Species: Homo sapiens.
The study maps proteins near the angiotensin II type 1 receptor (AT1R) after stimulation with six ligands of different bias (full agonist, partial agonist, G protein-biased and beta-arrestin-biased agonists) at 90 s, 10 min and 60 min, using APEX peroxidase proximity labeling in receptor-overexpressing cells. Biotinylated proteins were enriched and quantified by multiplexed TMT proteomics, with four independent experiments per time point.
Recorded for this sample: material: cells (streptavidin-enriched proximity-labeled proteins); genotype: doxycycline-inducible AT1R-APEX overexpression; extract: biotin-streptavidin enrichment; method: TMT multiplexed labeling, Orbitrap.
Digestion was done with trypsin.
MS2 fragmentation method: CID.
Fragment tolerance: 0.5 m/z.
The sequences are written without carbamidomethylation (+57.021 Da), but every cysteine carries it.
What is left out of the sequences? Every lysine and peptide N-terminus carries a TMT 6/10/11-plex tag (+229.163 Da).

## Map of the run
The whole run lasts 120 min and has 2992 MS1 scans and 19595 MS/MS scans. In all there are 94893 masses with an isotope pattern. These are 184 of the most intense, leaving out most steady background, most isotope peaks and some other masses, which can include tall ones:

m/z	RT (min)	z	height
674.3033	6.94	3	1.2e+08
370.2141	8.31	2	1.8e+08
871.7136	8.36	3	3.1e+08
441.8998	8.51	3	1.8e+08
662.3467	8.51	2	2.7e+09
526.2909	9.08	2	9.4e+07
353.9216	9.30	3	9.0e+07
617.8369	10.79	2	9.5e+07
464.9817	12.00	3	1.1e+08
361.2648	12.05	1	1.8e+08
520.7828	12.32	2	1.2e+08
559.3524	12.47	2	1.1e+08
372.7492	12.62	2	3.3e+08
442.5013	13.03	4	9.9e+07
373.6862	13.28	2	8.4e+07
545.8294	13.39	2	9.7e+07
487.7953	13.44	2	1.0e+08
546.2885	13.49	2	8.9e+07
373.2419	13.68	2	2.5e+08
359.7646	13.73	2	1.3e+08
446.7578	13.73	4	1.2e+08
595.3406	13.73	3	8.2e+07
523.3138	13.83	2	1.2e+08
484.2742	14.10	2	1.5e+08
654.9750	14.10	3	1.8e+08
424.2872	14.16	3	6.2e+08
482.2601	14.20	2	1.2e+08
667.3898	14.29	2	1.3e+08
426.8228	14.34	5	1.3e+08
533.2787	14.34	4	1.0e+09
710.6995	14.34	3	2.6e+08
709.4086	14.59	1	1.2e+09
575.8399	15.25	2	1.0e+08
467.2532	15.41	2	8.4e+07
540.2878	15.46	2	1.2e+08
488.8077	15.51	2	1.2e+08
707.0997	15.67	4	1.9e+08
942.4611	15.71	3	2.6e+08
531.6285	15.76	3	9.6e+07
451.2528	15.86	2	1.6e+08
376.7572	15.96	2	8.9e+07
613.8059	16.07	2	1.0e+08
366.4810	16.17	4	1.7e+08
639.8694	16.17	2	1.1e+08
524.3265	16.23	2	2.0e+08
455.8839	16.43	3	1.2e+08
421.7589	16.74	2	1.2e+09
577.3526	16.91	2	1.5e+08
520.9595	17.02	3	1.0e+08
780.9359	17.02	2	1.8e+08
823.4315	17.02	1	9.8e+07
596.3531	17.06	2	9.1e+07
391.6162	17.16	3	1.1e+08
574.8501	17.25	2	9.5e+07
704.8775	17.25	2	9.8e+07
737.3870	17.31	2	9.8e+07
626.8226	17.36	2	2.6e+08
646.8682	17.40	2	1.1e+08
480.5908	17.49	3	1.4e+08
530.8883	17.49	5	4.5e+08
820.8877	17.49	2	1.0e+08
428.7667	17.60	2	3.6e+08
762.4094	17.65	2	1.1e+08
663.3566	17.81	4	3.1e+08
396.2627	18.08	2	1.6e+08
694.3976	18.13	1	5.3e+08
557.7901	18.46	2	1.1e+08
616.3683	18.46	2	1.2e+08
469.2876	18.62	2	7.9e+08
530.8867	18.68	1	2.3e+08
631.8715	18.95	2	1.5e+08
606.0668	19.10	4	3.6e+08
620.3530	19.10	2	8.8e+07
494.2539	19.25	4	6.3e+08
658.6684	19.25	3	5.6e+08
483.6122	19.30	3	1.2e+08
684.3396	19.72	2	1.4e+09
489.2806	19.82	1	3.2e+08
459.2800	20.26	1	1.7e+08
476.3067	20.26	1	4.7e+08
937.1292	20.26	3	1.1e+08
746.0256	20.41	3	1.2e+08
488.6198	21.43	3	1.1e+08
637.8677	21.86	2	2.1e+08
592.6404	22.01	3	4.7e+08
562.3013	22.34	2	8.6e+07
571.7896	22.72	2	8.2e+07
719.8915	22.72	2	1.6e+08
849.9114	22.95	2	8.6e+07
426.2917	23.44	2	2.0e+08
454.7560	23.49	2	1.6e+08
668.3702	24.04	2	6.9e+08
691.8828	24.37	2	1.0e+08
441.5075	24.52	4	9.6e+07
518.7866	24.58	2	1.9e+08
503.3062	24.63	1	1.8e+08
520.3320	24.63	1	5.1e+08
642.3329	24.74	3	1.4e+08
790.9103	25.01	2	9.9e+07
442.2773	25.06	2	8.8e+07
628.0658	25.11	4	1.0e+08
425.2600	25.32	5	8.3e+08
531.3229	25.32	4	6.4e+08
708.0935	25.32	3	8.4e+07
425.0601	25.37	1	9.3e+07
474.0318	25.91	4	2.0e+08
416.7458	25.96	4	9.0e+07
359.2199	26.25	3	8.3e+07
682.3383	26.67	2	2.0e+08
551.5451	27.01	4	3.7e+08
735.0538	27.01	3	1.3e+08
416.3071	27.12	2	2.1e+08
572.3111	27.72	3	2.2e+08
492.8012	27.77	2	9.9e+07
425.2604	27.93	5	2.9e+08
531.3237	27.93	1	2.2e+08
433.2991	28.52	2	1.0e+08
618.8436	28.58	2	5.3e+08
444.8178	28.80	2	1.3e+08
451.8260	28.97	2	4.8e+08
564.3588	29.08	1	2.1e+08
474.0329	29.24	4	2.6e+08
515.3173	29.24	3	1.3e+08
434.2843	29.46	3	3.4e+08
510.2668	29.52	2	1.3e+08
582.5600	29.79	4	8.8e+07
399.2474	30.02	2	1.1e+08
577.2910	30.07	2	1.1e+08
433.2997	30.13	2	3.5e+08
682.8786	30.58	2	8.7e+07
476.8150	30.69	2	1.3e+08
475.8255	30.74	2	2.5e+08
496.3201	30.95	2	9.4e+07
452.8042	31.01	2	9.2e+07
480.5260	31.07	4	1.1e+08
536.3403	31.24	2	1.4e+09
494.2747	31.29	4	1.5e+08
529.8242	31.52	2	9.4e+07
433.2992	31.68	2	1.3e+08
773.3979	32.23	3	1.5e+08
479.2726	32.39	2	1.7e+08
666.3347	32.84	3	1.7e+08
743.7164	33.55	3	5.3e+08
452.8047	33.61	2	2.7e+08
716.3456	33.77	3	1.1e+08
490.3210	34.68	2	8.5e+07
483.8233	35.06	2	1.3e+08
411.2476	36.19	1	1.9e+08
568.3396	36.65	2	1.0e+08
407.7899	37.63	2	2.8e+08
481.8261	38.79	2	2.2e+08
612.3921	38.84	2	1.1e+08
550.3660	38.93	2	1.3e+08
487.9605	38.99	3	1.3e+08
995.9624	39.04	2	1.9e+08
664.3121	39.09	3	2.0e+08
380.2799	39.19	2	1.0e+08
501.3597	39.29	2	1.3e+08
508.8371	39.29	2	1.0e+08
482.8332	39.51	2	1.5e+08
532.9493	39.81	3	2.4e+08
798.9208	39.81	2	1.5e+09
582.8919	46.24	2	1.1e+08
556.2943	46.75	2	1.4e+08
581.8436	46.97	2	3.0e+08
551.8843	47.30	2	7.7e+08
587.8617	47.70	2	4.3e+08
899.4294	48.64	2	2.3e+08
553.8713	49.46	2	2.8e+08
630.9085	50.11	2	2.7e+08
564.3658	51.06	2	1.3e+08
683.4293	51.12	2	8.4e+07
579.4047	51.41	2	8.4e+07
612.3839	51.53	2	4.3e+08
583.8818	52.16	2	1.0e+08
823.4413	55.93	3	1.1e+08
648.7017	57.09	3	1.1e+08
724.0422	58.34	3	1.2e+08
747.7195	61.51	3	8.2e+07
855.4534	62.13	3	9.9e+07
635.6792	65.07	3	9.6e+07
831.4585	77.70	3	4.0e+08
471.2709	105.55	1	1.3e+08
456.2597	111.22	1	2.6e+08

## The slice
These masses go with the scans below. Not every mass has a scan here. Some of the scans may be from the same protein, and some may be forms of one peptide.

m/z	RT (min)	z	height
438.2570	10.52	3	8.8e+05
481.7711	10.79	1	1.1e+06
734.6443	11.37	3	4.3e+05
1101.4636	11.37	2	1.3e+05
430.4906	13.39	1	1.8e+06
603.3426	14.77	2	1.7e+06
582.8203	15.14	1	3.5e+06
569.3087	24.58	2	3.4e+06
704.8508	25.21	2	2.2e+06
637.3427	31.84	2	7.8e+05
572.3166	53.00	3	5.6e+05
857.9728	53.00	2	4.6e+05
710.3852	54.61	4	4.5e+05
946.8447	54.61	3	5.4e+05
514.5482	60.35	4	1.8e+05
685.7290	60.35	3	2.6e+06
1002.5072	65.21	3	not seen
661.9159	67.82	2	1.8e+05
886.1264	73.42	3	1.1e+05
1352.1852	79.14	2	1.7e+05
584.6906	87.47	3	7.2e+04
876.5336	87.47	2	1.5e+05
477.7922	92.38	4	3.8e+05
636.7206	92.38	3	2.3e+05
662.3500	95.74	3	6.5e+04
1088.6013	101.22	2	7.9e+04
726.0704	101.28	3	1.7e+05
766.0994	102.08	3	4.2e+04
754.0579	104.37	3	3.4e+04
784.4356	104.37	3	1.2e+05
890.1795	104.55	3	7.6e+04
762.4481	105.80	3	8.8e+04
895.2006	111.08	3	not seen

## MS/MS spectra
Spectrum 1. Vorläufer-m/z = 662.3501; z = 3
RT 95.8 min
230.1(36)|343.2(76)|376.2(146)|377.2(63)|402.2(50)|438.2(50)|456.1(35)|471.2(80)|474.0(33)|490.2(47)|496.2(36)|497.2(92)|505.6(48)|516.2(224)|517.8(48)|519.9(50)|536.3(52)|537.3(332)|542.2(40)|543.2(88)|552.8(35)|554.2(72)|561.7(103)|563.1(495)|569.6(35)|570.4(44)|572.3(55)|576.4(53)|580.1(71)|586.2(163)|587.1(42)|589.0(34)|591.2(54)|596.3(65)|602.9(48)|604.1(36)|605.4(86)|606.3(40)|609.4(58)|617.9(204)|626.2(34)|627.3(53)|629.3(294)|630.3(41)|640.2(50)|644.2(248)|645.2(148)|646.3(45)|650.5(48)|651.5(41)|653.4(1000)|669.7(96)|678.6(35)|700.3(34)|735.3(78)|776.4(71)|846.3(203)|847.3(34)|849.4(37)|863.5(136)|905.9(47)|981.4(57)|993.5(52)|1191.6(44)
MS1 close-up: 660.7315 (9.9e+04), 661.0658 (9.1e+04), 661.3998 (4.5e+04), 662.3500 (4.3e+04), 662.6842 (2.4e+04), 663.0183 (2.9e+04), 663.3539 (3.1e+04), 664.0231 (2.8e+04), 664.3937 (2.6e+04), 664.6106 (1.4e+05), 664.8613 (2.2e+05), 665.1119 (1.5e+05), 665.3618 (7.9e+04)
Plausible peptides:
1. NLEPYFESFINNLR, confident, 99%
Identified fragments: 402.2 = y3; 497.2 = y8²⁺ or b6²⁺; 516.2 = y4; 570.4 = y9²⁺; 586.2 = b3; 587.1 = b3 M+1; 596.3 = b8-H2O²⁺; 605.4 = b8²⁺; 629.3 = y5; 630.3 = y5 M+1; 669.7 = b9-H2O²⁺; 700.3 = y11²⁺; 735.3 = b10²⁺; 776.4 = y6; 846.3 = b5; 847.3 = b5 M+1; 849.4 = b12²⁺; 863.5 = y7; 905.9 = b13²⁺; 993.5 = b6

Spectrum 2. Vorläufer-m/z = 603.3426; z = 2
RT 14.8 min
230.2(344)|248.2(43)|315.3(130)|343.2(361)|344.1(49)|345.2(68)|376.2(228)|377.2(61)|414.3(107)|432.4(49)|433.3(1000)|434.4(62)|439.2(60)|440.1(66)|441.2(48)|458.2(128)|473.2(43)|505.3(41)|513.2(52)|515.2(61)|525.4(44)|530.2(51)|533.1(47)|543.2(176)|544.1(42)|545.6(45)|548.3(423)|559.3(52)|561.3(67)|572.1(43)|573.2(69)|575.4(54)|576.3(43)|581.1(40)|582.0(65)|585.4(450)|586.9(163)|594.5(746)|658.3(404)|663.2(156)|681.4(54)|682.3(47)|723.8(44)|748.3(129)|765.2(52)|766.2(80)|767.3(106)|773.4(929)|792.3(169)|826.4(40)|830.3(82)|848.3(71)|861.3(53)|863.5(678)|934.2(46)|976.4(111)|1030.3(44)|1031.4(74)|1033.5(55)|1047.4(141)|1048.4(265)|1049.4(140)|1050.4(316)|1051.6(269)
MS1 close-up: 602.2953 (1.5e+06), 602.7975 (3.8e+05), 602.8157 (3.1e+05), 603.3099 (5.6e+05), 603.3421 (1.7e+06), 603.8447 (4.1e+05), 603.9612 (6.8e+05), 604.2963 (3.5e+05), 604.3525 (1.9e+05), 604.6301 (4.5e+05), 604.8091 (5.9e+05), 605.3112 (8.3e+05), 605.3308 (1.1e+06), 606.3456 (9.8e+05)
Plausible peptides:
1. IAEDDGK, confident, 99%
Identified fragments: 315.3 = a1; 343.2 = b1; 376.2 = y1; 377.2 = y1 M+1; 414.3 = b2; 433.3 = y2; 434.4 = y2 M+1; 525.4 = b3-H2O; 543.2 = b3; 544.1 = b3 M+1; 548.3 = y3; 594.5 = prec-H2O²⁺; 658.3 = b4; 663.2 = y4; 773.4 = b5; 792.3 = y5; 830.3 = b6; 863.5 = y6

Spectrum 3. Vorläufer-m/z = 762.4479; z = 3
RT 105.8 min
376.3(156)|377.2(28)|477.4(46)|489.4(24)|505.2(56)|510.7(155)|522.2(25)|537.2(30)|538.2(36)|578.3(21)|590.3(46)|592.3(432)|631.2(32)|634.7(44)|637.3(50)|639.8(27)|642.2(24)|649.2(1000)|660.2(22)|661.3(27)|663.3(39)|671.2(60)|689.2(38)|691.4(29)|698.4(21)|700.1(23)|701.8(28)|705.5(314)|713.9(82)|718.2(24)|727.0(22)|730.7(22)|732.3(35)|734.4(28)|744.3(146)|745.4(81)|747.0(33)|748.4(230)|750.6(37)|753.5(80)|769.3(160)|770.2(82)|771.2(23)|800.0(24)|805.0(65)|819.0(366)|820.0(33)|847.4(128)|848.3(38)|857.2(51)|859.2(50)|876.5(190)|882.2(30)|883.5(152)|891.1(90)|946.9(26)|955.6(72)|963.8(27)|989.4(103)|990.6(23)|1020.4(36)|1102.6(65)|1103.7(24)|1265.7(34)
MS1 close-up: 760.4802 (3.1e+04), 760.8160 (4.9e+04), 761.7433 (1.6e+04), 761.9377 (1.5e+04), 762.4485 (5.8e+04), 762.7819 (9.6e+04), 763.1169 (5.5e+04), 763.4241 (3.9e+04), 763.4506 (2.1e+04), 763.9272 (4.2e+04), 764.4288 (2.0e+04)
Plausible peptides:
1. EAIGAVIHYLLQVGSEK, confident, 99%
Identified fragments: 376.3 = y1; 377.2 = y1 M+1; 505.2 = y2; 510.7 = b8²⁺; 592.3 = y3; 649.2 = y4; 671.2 = b5; 701.8 = y10²⁺; 705.5 = b11²⁺; 748.4 = y5; 769.3 = b12²⁺; 819.0 = b13²⁺; 847.4 = b14²⁺; 876.5 = y6; 883.5 = b7; 891.1 = b15²⁺; 989.4 = y7; 990.6 = y7 M+1; 1102.6 = y8; 1103.7 = y8 M+1; 1265.7 = y9

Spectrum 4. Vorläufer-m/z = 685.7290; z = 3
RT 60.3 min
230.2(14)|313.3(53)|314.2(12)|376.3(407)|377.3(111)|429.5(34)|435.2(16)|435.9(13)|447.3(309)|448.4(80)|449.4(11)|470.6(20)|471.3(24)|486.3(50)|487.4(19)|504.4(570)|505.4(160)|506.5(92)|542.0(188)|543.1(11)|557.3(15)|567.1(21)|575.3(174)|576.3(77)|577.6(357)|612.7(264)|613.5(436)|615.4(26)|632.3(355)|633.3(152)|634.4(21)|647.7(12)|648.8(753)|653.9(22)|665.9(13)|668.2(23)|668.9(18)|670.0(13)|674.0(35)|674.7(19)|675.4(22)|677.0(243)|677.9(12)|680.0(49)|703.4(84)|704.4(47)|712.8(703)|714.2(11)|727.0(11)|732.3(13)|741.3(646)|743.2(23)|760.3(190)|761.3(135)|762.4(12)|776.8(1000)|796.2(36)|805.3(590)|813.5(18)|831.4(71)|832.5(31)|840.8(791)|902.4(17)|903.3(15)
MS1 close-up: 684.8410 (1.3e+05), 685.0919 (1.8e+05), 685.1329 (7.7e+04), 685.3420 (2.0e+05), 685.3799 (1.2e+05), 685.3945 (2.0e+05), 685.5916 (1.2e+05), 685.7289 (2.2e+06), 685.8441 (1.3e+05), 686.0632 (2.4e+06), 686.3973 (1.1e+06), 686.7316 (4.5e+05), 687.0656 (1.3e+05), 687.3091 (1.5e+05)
Plausible peptides:
1. AAAAAAAAAAAAAAAGAGAGAK, confident, 99%
Identified fragments: 376.3 = y1; 377.3 = y1 M+1; 447.3 = y2; 448.4 = y2 M+1; 504.4 = y3; 505.4 = y3 M+1; 542.0 = b12²⁺; 575.3 = y4; 576.3 = y4 M+1; 577.6 = b13²⁺; 612.7 = b14²⁺; 615.4 = y5-NH3; 632.3 = y5; 633.3 = y5 M+1; 648.8 = b15²⁺; 677.0 = b16²⁺; 703.4 = y6; 704.4 = y6 M+1; 712.8 = b17²⁺; 741.3 = b18²⁺; 760.3 = y7; 776.8 = b19²⁺; 805.3 = b20²⁺; 831.4 = y8; 832.5 = y8 M+1; 840.8 = b21²⁺

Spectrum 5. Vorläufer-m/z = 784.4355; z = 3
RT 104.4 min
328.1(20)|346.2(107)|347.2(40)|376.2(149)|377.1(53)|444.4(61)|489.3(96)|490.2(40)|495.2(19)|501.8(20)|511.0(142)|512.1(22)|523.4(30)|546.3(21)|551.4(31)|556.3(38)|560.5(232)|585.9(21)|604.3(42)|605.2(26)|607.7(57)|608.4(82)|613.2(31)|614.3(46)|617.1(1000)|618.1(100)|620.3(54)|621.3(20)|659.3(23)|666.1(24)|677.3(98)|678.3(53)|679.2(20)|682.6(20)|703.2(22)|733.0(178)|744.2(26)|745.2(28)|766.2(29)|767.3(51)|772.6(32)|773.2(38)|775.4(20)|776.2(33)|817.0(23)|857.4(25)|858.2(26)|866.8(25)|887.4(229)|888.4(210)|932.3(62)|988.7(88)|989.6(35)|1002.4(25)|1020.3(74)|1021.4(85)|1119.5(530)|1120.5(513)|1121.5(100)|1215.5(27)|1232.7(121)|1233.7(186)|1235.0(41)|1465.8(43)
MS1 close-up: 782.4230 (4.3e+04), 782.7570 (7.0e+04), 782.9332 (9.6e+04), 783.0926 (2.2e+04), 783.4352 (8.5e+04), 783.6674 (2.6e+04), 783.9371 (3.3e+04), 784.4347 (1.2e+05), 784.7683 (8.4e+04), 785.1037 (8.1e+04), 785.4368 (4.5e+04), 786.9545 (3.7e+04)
Plausible peptides:
1. TSWPDFGVPFTPIGMLK, confident, 99%
Identified fragments: 376.2 = y1; 377.1 = y1 M+1; 444.4 = y6²⁺; 489.3 = y2; 490.2 = y2 M+1; 560.5 = b8²⁺; 604.3 = b3; 617.1 = y9²⁺; 620.3 = y3; 621.3 = y3 M+1; 677.3 = y4; 678.3 = y4 M+1; 733.0 = b11²⁺; 857.4 = b14-H2O²⁺; 887.4 = y6; 988.7 = b16²⁺ or y7; 1020.3 = b7; 1119.5 = b8; 1232.7 = y9

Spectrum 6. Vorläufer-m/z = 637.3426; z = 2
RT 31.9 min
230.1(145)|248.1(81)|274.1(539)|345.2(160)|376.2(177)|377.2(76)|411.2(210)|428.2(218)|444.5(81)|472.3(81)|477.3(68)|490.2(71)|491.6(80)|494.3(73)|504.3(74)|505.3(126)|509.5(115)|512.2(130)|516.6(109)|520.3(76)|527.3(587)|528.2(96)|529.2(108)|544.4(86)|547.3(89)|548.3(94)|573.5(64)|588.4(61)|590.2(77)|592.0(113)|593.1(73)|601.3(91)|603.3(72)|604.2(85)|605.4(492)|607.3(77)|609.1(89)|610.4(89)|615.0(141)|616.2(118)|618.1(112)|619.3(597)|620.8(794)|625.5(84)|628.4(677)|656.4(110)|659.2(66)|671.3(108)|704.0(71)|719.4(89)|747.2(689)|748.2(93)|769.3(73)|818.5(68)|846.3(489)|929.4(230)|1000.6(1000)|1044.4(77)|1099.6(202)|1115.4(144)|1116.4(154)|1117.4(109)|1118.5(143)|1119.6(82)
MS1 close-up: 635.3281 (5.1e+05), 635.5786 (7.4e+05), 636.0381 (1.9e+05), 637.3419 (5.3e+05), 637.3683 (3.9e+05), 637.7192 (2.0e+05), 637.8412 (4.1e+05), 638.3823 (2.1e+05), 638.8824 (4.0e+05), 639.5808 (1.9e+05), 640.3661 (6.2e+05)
Plausible peptides:
1. DCIEVPGVR, confident, 99%
Identified fragments: 274.1 = y2; 345.2 = b1; 411.2 = y4-NH3; 428.2 = y4; 477.3 = a2; 505.3 = b2; 527.3 = y5; 528.2 = y5 M+1; 590.2 = a3; 618.1 = b3; 628.4 = prec-H2O²⁺; 656.4 = y6; 747.2 = b4; 748.2 = b4 M+1; 769.3 = y7; 818.5 = a5; 846.3 = b5; 929.4 = y8; 1000.6 = b7; 1099.6 = b8

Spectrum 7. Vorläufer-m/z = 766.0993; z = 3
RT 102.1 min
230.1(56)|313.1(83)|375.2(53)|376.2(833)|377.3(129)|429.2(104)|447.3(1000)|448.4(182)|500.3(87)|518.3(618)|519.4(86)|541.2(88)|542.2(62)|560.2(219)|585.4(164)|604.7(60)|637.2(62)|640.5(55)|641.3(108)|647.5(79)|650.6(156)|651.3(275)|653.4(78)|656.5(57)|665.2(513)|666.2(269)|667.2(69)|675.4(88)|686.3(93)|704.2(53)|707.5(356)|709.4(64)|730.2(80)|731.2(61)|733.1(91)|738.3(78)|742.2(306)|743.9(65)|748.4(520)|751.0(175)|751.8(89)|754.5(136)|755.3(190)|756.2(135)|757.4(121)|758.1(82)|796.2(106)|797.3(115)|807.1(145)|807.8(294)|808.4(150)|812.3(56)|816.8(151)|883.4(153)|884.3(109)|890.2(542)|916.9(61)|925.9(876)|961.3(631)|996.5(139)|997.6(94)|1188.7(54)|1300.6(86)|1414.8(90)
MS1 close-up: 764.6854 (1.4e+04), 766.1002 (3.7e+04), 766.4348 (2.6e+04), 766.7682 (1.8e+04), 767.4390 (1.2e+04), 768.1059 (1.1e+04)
Plausible peptides:
1. VVLDVGCGTGILSMFAAK, confident, 99%
Identified fragments: 376.2 = y1; 377.3 = y1 M+1; 429.2 = y2-H2O; 447.3 = y2; 448.4 = y2 M+1; 500.3 = y3-H2O; 518.3 = y3; 519.4 = y3 M+1; 541.2 = b3; 585.4 = b10-H2O²⁺; 651.3 = b11²⁺; 656.5 = b4; 665.2 = y4; 666.2 = y4 M+1; 707.5 = b12²⁺; 751.0 = b13²⁺; 755.3 = b5; 796.2 = y5; 816.8 = b14²⁺; 883.4 = y6; 884.3 = y6 M+1; 890.2 = b15²⁺; 925.9 = b16²⁺; 961.3 = b17²⁺; 996.5 = y7; 997.6 = y7 M+1; 1300.6 = b11

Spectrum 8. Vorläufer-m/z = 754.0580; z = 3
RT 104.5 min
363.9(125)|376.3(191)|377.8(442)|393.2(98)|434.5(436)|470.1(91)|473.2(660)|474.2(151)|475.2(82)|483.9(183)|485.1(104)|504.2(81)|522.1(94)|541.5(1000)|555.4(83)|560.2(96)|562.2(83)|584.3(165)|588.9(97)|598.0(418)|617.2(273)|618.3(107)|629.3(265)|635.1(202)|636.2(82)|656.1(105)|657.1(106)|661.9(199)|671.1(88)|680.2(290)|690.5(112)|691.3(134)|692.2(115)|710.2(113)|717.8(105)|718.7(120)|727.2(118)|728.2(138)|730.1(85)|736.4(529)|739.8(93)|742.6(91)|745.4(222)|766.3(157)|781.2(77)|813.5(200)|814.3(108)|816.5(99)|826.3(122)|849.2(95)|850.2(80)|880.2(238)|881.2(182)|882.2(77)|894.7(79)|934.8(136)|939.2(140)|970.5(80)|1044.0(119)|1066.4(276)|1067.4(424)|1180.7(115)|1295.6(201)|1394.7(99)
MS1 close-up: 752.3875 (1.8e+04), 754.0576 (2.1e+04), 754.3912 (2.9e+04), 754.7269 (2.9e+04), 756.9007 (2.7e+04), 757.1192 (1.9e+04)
Plausible peptides:
1. CNLHLVDIWNMIEAFR, confident, 99%
Identified fragments: 377.8 = b4²⁺; 393.2 = y3; 434.5 = b5²⁺; 483.9 = b6²⁺; 522.1 = y4; 541.5 = b7²⁺; 598.0 = b8²⁺; 617.2 = b3; 618.3 = b3 M+1; 635.1 = y5; 636.2 = y5 M+1; 766.3 = y6; 813.5 = b11²⁺ or y13-H2O²⁺; 880.2 = y7; 1066.4 = y8

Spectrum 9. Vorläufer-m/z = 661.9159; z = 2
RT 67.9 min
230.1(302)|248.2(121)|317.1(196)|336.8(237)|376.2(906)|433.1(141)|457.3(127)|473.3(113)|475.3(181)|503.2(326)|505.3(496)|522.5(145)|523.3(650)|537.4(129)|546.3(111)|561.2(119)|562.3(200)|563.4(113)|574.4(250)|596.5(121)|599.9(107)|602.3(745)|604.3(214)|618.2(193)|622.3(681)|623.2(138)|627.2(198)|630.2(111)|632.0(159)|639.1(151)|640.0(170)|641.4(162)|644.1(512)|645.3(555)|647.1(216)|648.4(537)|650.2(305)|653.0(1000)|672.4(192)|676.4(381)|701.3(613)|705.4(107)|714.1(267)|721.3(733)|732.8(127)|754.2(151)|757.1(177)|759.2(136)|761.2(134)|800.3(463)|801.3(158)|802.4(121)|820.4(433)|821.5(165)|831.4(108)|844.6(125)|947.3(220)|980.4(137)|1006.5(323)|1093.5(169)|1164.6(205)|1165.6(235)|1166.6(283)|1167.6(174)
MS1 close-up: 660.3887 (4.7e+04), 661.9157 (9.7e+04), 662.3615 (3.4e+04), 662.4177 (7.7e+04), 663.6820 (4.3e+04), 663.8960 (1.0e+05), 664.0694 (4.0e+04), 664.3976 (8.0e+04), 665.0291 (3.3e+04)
Plausible peptides:
1. SWVVVFK, confident, 99%
Identified fragments: 317.1 = b1; 376.2 = y1; 475.3 = a2; 503.2 = b2; 505.3 = y2-H2O; 523.3 = y2; 574.4 = a3; 602.3 = b3; 604.3 = y3-H2O; 622.3 = y3; 623.2 = y3 M+1; 653.0 = prec-H2O²⁺; 701.3 = b4; 721.3 = y4; 800.3 = b5; 801.3 = b5 M+1; 820.4 = y5; 821.5 = y5 M+1; 1006.5 = y6

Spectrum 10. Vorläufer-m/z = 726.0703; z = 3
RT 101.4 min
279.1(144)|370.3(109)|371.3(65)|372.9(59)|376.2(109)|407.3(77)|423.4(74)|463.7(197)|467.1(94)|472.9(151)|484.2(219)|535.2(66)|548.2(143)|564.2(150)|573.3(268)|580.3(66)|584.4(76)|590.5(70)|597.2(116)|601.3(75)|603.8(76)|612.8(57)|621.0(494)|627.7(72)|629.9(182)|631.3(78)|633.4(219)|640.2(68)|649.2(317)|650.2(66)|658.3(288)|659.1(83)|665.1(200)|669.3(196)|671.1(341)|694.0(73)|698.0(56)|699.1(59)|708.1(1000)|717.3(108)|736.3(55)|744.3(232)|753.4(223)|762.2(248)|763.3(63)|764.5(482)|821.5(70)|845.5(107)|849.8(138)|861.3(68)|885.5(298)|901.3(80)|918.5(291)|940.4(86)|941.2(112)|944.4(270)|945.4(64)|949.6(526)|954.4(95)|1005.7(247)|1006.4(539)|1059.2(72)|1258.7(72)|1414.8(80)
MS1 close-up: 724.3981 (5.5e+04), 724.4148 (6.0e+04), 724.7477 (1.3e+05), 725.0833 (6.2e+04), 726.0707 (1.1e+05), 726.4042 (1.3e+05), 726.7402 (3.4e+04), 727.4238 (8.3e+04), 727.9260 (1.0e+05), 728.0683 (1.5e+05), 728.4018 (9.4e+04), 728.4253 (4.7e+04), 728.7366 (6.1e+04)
Plausible peptides:
1. GFNPVTVNSLGVLNGAQLF, confident, 99%
Identified fragments: 279.1 = y2; 407.3 = y3; 472.9 = b7²⁺; 535.2 = y5; 548.2 = b3; 564.2 = b9-H2O²⁺; 573.3 = b9²⁺; 621.0 = b10-H2O²⁺; 629.9 = b10²⁺; 631.3 = y6-H2O; 649.2 = y6; 650.2 = y6 M+1; 658.3 = b11²⁺; 708.1 = b12²⁺; 744.3 = b5; 762.2 = y7; 763.3 = y7 M+1; 764.5 = b13²⁺; 821.5 = b14²⁺; 845.5 = b6; 849.8 = b15²⁺; 861.3 = y8; 885.5 = b16²⁺; 918.5 = y9; 940.4 = b17-H2O²⁺; 944.4 = b7; 945.4 = b7 M+1; 949.6 = b17²⁺; 1006.4 = b18²⁺; 1258.7 = b10; 1414.8 = b12

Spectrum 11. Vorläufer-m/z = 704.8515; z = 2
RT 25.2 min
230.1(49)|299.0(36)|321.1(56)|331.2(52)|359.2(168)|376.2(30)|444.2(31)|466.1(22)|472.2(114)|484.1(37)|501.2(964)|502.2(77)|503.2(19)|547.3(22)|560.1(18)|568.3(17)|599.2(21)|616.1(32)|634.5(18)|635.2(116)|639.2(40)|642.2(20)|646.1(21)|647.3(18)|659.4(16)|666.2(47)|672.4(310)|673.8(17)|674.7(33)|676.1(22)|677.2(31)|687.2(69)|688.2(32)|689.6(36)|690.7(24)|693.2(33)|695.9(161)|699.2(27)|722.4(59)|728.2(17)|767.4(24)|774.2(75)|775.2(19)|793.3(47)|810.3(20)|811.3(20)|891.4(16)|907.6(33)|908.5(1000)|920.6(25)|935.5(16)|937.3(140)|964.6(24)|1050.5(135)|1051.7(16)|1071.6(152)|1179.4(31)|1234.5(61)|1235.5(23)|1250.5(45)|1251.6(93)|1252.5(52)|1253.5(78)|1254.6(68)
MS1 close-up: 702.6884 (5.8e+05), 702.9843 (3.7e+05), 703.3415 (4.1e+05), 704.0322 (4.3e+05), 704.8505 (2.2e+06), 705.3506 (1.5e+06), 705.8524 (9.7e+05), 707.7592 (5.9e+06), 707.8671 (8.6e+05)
Plausible peptides:
1. EIYSADYYR, confident, 99%
Identified fragments: 321.1 = y2-NH3; 331.2 = a1; 359.2 = b1; 444.2 = a2; 472.2 = b2; 484.1 = y3-NH3; 501.2 = y3; 502.2 = y3 M+1; 599.2 = y4-NH3; 616.1 = y4; 635.2 = b3; 687.2 = y5; 688.2 = y5 M+1; 695.9 = prec-H2O²⁺; 722.4 = b4; 774.2 = y6; 793.3 = b5; 908.5 = b6; 937.3 = y7; 1050.5 = y8; 1071.6 = b7; 1234.5 = b8; 1235.5 = b8 M+1

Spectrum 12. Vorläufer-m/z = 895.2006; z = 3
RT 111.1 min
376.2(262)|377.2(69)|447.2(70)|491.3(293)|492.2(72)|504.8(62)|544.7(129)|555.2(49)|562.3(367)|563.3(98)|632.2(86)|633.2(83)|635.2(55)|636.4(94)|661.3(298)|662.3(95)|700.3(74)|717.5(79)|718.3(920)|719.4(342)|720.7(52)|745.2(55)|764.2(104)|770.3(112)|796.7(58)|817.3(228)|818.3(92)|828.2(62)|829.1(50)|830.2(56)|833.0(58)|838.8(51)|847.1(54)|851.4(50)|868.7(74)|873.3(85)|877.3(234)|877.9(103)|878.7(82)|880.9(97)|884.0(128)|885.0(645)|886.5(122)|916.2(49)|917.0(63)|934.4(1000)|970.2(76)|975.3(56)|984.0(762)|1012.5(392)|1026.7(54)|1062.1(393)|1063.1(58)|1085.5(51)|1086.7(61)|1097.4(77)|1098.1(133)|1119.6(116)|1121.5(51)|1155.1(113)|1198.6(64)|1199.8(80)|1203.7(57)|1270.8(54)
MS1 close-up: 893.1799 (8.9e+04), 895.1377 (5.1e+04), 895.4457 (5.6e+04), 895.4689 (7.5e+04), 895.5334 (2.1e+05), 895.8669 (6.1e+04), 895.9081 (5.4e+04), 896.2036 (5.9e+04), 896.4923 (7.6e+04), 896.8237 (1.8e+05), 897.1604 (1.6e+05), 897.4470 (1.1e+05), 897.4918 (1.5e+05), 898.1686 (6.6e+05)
Plausible peptides:
1. VLLSVACILAQEQLVVGVADK, confident, 99%
Identified fragments: 376.2 = y1; 377.2 = y1 M+1; 491.3 = y2; 492.2 = y2 M+1; 555.2 = b3; 562.3 = y3; 563.3 = y3 M+1; 661.3 = y4; 662.3 = y4 M+1; 700.3 = y5-H2O; 718.3 = y5; 719.4 = y5 M+1; 764.2 = b12²⁺; 817.3 = y6; 818.3 = y6 M+1; 885.0 = b14²⁺; 934.4 = b15²⁺; 984.0 = b16²⁺; 1062.1 = b18²⁺; 1085.5 = b8; 1121.5 = y19²⁺; 1155.1 = b20²⁺; 1198.6 = b9

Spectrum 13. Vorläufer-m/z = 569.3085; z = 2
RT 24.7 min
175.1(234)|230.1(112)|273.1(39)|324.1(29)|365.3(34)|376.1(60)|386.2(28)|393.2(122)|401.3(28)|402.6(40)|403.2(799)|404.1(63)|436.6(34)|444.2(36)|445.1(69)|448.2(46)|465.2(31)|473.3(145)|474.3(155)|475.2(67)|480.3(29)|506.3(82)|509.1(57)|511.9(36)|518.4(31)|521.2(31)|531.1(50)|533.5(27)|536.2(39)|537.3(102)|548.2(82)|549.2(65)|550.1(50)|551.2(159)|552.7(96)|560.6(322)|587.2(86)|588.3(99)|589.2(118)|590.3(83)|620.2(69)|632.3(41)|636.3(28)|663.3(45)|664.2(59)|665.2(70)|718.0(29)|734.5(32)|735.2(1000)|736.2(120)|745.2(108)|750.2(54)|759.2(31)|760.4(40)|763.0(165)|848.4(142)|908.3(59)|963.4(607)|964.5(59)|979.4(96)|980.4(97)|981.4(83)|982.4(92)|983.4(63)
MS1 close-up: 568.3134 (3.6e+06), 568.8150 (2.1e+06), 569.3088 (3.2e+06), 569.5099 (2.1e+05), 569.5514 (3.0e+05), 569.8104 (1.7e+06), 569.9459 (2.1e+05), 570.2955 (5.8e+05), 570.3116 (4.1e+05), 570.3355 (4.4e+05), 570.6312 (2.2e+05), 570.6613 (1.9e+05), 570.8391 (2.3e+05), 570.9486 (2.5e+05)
Plausible peptides: not identified

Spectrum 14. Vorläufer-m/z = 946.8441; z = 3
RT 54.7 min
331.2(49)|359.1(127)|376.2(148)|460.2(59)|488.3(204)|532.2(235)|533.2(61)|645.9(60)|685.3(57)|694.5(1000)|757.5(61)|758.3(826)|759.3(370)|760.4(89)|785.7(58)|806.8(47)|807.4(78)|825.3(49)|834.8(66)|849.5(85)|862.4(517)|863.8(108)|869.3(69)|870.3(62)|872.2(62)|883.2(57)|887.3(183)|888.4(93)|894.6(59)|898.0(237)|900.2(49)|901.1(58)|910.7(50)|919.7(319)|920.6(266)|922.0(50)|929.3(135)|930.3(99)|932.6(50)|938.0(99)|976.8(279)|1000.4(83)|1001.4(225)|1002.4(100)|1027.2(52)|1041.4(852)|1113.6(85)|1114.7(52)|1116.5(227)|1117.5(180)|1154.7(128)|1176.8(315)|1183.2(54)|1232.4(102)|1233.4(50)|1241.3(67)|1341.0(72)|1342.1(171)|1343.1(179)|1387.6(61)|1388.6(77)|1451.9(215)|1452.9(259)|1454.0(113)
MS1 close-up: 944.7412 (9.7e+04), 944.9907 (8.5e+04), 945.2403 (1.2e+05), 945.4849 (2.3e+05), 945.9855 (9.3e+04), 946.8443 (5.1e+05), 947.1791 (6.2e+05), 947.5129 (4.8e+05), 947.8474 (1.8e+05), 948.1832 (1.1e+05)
Plausible peptides:
1. EEPSSIEDRDPQILLEPEGVK, confident, 99%
Identified fragments: 359.1 = b1; 376.2 = y1; 460.2 = a2; 488.3 = b2; 532.2 = y3; 533.2 = y3 M+1; 685.3 = b10-H2O²⁺; 694.5 = b10²⁺; 758.3 = y5; 806.8 = b12²⁺; 862.4 = y13²⁺; 863.8 = b13²⁺; 887.3 = y6; 888.4 = y6 M+1; 919.7 = y14²⁺ or b14²⁺; 976.8 = b15²⁺; 1000.4 = y7; 1001.4 = b7; 1002.4 = b7 M+1; 1041.4 = b16²⁺; 1113.6 = y8; 1114.7 = y8 M+1; 1116.5 = b8; 1117.5 = b8 M+1; 1232.4 = b20²⁺; 1387.6 = b10; 1451.9 = y11

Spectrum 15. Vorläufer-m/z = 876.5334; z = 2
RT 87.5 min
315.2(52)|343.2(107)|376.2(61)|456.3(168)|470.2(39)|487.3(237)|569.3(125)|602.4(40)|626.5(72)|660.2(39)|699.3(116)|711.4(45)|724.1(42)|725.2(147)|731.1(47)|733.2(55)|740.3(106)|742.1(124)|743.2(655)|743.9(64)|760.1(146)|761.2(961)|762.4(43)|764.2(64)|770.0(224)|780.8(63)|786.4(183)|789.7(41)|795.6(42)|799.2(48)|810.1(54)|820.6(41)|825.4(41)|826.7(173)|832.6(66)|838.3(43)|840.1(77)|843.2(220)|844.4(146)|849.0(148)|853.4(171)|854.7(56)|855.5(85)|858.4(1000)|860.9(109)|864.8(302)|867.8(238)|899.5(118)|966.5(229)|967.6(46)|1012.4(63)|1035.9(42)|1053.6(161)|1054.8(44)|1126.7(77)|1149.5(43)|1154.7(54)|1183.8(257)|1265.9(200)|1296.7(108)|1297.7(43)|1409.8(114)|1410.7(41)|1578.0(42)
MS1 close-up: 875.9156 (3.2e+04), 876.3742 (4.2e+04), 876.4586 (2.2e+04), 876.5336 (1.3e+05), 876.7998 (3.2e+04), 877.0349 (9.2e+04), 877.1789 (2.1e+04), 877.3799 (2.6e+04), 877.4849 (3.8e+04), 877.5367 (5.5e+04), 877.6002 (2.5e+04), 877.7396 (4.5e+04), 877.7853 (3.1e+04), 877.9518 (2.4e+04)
Plausible peptides:
1. LLLGNLLSPDNVVR, confident, 99%
Identified fragments: 315.2 = a1; 343.2 = b1; 456.3 = b2; 470.2 = y4-NH3; 487.3 = y4; 569.3 = b3; 602.4 = y5; 626.5 = b4; 699.3 = y6; 740.3 = b5; 786.4 = y7; 825.4 = a6; 853.4 = b6; 867.8 = prec-H2O²⁺; 899.5 = y8; 966.5 = b7; 967.6 = b7 M+1; 1012.4 = y9; 1053.6 = b8; 1054.8 = b8 M+1; 1126.7 = y10; 1183.8 = y11; 1265.9 = b10; 1296.7 = y12; 1297.7 = y12 M+1; 1409.8 = y13; 1410.7 = y13 M+1; 1578.0 = b13

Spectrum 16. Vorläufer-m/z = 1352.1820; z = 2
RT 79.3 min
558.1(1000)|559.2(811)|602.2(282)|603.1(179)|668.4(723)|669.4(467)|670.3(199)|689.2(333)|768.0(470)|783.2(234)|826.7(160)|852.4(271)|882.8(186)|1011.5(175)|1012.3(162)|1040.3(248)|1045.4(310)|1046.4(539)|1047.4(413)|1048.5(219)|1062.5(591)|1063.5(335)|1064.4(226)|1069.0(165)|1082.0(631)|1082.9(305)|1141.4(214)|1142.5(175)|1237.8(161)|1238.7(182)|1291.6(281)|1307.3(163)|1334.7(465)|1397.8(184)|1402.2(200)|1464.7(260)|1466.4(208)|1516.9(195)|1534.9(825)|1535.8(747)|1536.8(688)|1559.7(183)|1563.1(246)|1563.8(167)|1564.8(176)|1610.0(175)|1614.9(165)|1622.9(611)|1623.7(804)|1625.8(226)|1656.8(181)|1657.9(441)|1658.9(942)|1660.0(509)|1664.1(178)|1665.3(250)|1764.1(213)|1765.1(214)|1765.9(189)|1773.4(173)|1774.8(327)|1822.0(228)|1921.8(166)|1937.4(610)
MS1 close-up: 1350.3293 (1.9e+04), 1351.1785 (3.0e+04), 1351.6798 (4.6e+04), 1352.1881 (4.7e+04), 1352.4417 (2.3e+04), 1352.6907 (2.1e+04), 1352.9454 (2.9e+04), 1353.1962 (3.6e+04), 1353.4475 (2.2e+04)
Plausible peptides: unknown

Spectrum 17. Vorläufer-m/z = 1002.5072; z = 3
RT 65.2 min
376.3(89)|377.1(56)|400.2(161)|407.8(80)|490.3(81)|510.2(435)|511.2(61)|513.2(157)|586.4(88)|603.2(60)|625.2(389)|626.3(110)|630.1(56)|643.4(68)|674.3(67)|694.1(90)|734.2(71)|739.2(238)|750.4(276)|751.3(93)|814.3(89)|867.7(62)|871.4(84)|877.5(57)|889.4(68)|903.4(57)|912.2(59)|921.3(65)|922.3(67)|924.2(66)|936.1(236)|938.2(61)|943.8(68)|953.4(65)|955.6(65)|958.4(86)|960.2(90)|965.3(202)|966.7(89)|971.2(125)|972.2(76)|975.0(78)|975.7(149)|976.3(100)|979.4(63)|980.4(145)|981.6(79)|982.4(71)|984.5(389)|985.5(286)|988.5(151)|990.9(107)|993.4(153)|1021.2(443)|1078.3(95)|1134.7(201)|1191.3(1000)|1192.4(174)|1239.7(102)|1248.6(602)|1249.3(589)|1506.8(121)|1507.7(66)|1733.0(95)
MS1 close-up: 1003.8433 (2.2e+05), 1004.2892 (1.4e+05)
Plausible peptides:
1. REDAITQQNTIQNEAVNLLDPGSSY, confident, 99%
Identified fragments: 407.8 = b5²⁺; 510.2 = y5; 511.2 = y5 M+1; 586.4 = b8²⁺; 625.2 = y6; 626.3 = y6 M+1; 643.4 = b9²⁺; 694.1 = b10²⁺; 750.4 = b11²⁺; 814.3 = b5 or b12²⁺; 871.4 = b13²⁺; 936.1 = b14²⁺; 965.3 = y9; 971.2 = b15²⁺; 1021.2 = b16²⁺; 1078.3 = b17²⁺; 1134.7 = b18²⁺; 1191.3 = b19²⁺; 1239.7 = b20-H2O²⁺; 1248.6 = b20²⁺; 1506.8 = y14; 1507.7 = y14 M+1

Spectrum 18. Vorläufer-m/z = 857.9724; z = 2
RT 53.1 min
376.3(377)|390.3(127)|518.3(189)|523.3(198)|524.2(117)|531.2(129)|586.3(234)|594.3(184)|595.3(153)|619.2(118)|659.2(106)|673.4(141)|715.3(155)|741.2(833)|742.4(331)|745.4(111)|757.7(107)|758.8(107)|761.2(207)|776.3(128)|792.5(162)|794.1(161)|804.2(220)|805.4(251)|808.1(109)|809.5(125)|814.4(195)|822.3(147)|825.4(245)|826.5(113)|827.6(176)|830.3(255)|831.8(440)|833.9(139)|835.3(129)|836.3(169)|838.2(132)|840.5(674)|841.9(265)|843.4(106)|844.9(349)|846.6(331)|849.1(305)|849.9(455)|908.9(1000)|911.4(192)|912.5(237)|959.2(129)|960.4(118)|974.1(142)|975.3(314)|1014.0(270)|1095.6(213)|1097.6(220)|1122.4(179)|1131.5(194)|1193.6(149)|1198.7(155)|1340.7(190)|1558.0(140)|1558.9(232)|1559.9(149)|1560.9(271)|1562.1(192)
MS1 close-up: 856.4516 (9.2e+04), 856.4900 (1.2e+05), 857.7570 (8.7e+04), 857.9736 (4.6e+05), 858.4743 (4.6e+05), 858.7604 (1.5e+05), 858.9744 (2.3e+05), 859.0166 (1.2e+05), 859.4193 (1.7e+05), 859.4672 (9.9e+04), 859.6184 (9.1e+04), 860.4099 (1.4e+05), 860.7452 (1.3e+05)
Plausible peptides:
1. CQTGQGIFAFK, confident, 99%
Identified fragments: 376.3 = y1; 390.3 = b1; 518.3 = b2; 523.3 = y2; 594.3 = y3; 619.2 = b3; 659.2 = b4-NH3; 741.2 = y4; 804.2 = b5; 843.4 = b6-H2O; 849.1 = prec-H2O²⁺; 849.9 = prec-NH3²⁺; 911.4 = y6

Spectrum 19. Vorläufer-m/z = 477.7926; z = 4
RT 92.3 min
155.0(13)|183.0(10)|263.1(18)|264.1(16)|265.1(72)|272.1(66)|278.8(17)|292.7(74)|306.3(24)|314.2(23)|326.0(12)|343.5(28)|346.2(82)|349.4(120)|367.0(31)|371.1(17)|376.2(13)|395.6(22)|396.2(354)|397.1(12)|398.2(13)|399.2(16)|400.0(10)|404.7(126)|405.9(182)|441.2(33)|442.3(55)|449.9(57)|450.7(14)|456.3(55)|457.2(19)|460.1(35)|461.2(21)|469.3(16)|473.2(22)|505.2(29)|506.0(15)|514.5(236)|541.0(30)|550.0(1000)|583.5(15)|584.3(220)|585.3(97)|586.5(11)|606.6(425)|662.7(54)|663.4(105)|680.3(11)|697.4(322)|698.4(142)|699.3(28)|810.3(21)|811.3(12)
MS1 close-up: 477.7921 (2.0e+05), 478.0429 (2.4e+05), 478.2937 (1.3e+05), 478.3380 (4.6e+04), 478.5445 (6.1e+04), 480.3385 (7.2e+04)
Plausible peptides:
1. ILQLLAETFHHK, confident, 99%
Identified fragments: 349.4 = b4²⁺; 404.7 = y8³⁺; 405.9 = b5²⁺; 441.2 = b6²⁺; 442.3 = y9³⁺; 449.9 = y5²⁺; 456.3 = b2; 457.2 = b2 M+1; 514.5 = y6²⁺; 550.0 = y7²⁺; 584.3 = b3; 585.3 = b3 M+1; 606.6 = y8²⁺; 662.7 = y9²⁺; 697.4 = b4; 810.3 = b5; 811.3 = b5 M+1

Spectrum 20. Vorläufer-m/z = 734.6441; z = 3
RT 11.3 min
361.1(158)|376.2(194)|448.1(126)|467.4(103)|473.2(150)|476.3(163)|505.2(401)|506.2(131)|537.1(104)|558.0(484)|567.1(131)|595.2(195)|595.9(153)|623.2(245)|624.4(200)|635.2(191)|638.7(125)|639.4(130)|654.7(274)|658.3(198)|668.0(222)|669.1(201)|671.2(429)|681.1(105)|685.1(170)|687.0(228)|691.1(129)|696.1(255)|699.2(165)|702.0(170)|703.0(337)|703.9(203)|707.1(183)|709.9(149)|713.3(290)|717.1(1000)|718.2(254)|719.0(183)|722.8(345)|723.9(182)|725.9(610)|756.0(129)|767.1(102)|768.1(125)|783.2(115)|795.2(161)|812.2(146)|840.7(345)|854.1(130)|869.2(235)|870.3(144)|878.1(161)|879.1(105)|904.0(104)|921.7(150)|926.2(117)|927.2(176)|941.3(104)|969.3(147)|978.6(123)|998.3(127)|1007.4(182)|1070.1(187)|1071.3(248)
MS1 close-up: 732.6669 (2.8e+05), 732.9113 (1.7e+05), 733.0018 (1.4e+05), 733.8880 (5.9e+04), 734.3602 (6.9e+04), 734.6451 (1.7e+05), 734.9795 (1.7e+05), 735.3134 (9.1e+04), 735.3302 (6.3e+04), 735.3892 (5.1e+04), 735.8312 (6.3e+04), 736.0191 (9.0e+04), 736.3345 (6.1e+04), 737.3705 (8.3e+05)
Plausible peptides:
1. GSYGSGGSSYGSGGGSYGSGGGGGG, fairly confident, 90%
Identified fragments: 361.1 = y6; 448.1 = y7; 505.2 = y8; 506.2 = y8 M+1; 537.1 = b3; 638.7 = b12²⁺; 668.0 = y9; 681.1 = b5; 795.2 = b7; 812.2 = y11; 869.2 = y12; 870.3 = y12 M+1; 926.2 = y13; 969.3 = b9; 1070.1 = y15

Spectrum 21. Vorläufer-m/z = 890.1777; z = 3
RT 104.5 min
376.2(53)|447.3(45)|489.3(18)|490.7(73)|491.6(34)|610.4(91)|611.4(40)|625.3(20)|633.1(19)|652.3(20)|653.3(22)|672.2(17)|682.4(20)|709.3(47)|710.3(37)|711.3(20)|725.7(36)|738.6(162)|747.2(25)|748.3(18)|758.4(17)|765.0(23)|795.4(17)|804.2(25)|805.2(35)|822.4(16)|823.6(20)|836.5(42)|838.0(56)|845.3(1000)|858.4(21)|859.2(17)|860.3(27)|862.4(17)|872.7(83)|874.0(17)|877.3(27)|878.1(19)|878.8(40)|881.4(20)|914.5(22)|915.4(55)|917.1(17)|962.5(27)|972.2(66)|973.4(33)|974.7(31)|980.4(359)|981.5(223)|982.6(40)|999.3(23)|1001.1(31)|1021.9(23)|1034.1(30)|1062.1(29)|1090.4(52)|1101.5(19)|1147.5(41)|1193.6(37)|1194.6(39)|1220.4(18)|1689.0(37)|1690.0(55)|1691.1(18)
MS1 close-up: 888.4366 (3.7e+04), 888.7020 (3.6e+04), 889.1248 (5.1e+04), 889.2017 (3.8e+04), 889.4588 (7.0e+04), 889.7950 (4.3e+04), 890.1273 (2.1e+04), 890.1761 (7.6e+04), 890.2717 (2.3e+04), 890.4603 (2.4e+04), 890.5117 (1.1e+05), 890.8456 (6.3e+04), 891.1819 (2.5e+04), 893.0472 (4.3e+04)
Plausible peptides:
1. QFLELLQFNINVPSSVYAK, confident, 99%
Identified fragments: 376.2 = y1; 447.3 = y2; 490.7 = y7²⁺; 610.4 = y3; 611.4 = y3 M+1; 709.3 = y4; 738.6 = b10²⁺; 845.3 = b12²⁺; 962.5 = y7-H2O; 980.4 = y7; 981.5 = y7 M+1; 1193.6 = y9; 1689.0 = b12

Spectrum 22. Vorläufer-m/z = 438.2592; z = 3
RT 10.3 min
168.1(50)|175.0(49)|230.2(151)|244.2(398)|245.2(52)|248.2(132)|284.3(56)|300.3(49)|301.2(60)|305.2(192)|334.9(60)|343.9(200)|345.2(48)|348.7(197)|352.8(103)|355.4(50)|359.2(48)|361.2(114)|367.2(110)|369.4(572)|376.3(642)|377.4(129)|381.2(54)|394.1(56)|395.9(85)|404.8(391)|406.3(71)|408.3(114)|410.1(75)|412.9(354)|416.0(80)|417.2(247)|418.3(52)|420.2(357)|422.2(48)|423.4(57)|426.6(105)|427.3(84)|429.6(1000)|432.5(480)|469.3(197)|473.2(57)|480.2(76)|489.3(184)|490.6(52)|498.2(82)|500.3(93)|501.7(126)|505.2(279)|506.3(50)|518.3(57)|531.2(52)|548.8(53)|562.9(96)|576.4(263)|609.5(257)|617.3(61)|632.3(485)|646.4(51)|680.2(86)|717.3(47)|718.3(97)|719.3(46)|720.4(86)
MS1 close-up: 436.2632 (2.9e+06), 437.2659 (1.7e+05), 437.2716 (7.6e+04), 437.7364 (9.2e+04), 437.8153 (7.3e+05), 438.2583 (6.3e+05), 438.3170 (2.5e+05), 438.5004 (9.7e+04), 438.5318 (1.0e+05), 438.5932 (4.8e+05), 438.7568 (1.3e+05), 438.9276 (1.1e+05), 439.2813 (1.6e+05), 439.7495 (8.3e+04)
Plausible peptides:
1. LHEAQEK, tentative, 60%
2. AHEEQLK, doubtful, 10%
Identified fragments under the best match: 305.2 = b3²⁺; 352.8 = y4²⁺; 376.3 = y1; 377.4 = y1 M+1; 395.9 = b5-H2O²⁺; 404.8 = b5²⁺; 417.2 = y5²⁺; 432.5 = prec-H2O³⁺; 469.3 = b6²⁺; 480.2 = b2; 505.2 = y2; 506.3 = y2 M+1; 609.5 = b3

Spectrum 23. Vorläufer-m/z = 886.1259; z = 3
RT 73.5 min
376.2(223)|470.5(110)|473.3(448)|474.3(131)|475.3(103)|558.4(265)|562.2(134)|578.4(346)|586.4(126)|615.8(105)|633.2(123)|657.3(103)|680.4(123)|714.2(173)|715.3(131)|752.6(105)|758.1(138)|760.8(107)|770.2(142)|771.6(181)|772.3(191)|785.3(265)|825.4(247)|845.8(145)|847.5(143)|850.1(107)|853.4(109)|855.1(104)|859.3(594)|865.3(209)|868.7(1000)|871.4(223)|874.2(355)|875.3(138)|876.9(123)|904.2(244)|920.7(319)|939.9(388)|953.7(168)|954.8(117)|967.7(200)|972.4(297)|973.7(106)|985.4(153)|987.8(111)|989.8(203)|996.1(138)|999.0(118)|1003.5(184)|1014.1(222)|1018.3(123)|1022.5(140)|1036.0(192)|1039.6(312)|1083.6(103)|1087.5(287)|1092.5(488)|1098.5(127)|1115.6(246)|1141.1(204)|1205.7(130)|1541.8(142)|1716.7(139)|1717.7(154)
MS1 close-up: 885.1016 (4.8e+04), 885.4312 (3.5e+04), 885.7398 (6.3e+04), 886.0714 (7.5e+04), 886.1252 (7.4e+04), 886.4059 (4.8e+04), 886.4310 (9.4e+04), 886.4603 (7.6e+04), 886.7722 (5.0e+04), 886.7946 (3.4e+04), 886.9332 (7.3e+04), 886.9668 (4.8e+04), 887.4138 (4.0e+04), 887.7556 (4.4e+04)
Plausible peptides:
1. VGTVEWADPIEDPDPEVMAK, confident, 99%
Identified fragments: 376.2 = y1; 558.4 = y8²⁺ or a4; 578.4 = y3; 586.4 = b4; 615.8 = y9²⁺; 680.4 = y10²⁺; 771.6 = b12²⁺; 785.3 = y12²⁺; 868.7 = b14-H2O²⁺; 972.4 = b7; 1036.0 = y16²⁺; 1039.6 = b17²⁺; 1087.5 = b8; 1098.5 = y8-NH3; 1115.6 = y8; 1141.1 = b19²⁺; 1541.8 = b12

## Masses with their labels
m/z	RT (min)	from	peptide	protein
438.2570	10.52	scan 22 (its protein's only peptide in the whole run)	LHEAQEK (uncertain)	SPECC1L, if the peptide is right (rests on one peptide)
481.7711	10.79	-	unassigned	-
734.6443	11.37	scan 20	GSYGSGGSSYGSGGGSYGSGGGGGG	KRT1 (or a close relative), a contaminant
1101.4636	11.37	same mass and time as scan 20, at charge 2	GSYGSGGSSYGSGGGSYGSGGGGGG	KRT1 (or a close relative), a contaminant
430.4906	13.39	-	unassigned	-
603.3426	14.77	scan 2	IAEDDGK	DAG1
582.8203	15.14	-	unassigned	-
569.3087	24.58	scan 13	unassigned	-
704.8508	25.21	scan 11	EIYSADYYR	ROR1
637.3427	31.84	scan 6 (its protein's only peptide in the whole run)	DCIEVPGVR	LMAN2L (rests on one peptide)
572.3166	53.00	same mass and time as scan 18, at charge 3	CQTGQGIFAFK	FRS2 (or a close relative)
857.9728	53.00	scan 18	CQTGQGIFAFK	FRS2 (or a close relative)
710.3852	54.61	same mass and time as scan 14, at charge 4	EEPSSIEDRDPQILLEPEGVK	FRS2
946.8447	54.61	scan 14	EEPSSIEDRDPQILLEPEGVK	FRS2
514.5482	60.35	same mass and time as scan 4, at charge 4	AAAAAAAAAAAAAAAGAGAGAK	SLC12A2
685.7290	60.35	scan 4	AAAAAAAAAAAAAAAGAGAGAK	SLC12A2
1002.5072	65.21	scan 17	REDAITQQNTIQNEAVNLLDPGSSY	PAWR
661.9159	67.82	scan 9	SWVVVFK	PICALM (or a close relative)
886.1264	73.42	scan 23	VGTVEWADPIEDPDPEVMAK	SYNCRIP
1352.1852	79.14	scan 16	unassigned	-
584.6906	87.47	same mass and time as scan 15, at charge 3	LLLGNLLSPDNVVR	IPO5
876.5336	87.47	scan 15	LLLGNLLSPDNVVR	IPO5
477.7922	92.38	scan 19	ILQLLAETFHHK	WDR6
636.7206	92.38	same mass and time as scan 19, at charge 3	ILQLLAETFHHK	WDR6
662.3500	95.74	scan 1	NLEPYFESFINNLR	KRT1 (or a close relative), a contaminant
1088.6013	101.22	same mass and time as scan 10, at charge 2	GFNPVTVNSLGVLNGAQLF	EPS8
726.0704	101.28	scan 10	GFNPVTVNSLGVLNGAQLF	EPS8
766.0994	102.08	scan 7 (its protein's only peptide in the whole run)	VVLDVGCGTGILSMFAAK	PRMT3 (rests on one peptide)
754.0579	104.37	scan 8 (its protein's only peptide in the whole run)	CNLHLVDIWNMIEAFR	DTNB (rests on one peptide)
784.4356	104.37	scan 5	TSWPDFGVPFTPIGMLK	PTPRA (or a close relative)
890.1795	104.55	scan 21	QFLELLQFNINVPSSVYAK	CCNY
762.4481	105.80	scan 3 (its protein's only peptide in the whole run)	EAIGAVIHYLLQVGSEK	NCDN (rests on one peptide)
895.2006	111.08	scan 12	VLLSVACILAQEQLVVGVADK	COASY

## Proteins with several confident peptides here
- Scans 1 and 20: 2 peptides of Keratin, type II cytoskeletal 1 (KRT1, P04264), a common contaminant. These scans cover residues 226-239 and 550-574 of its 644 residues.
- Scans 14 and 18: 2 peptides of Fibroblast growth factor receptor substrate 2 (FRS2, Q8WU20). These scans cover residues 80-90 and 230-250 of its 508 residues. 1 of the peptides could also come from a close relative.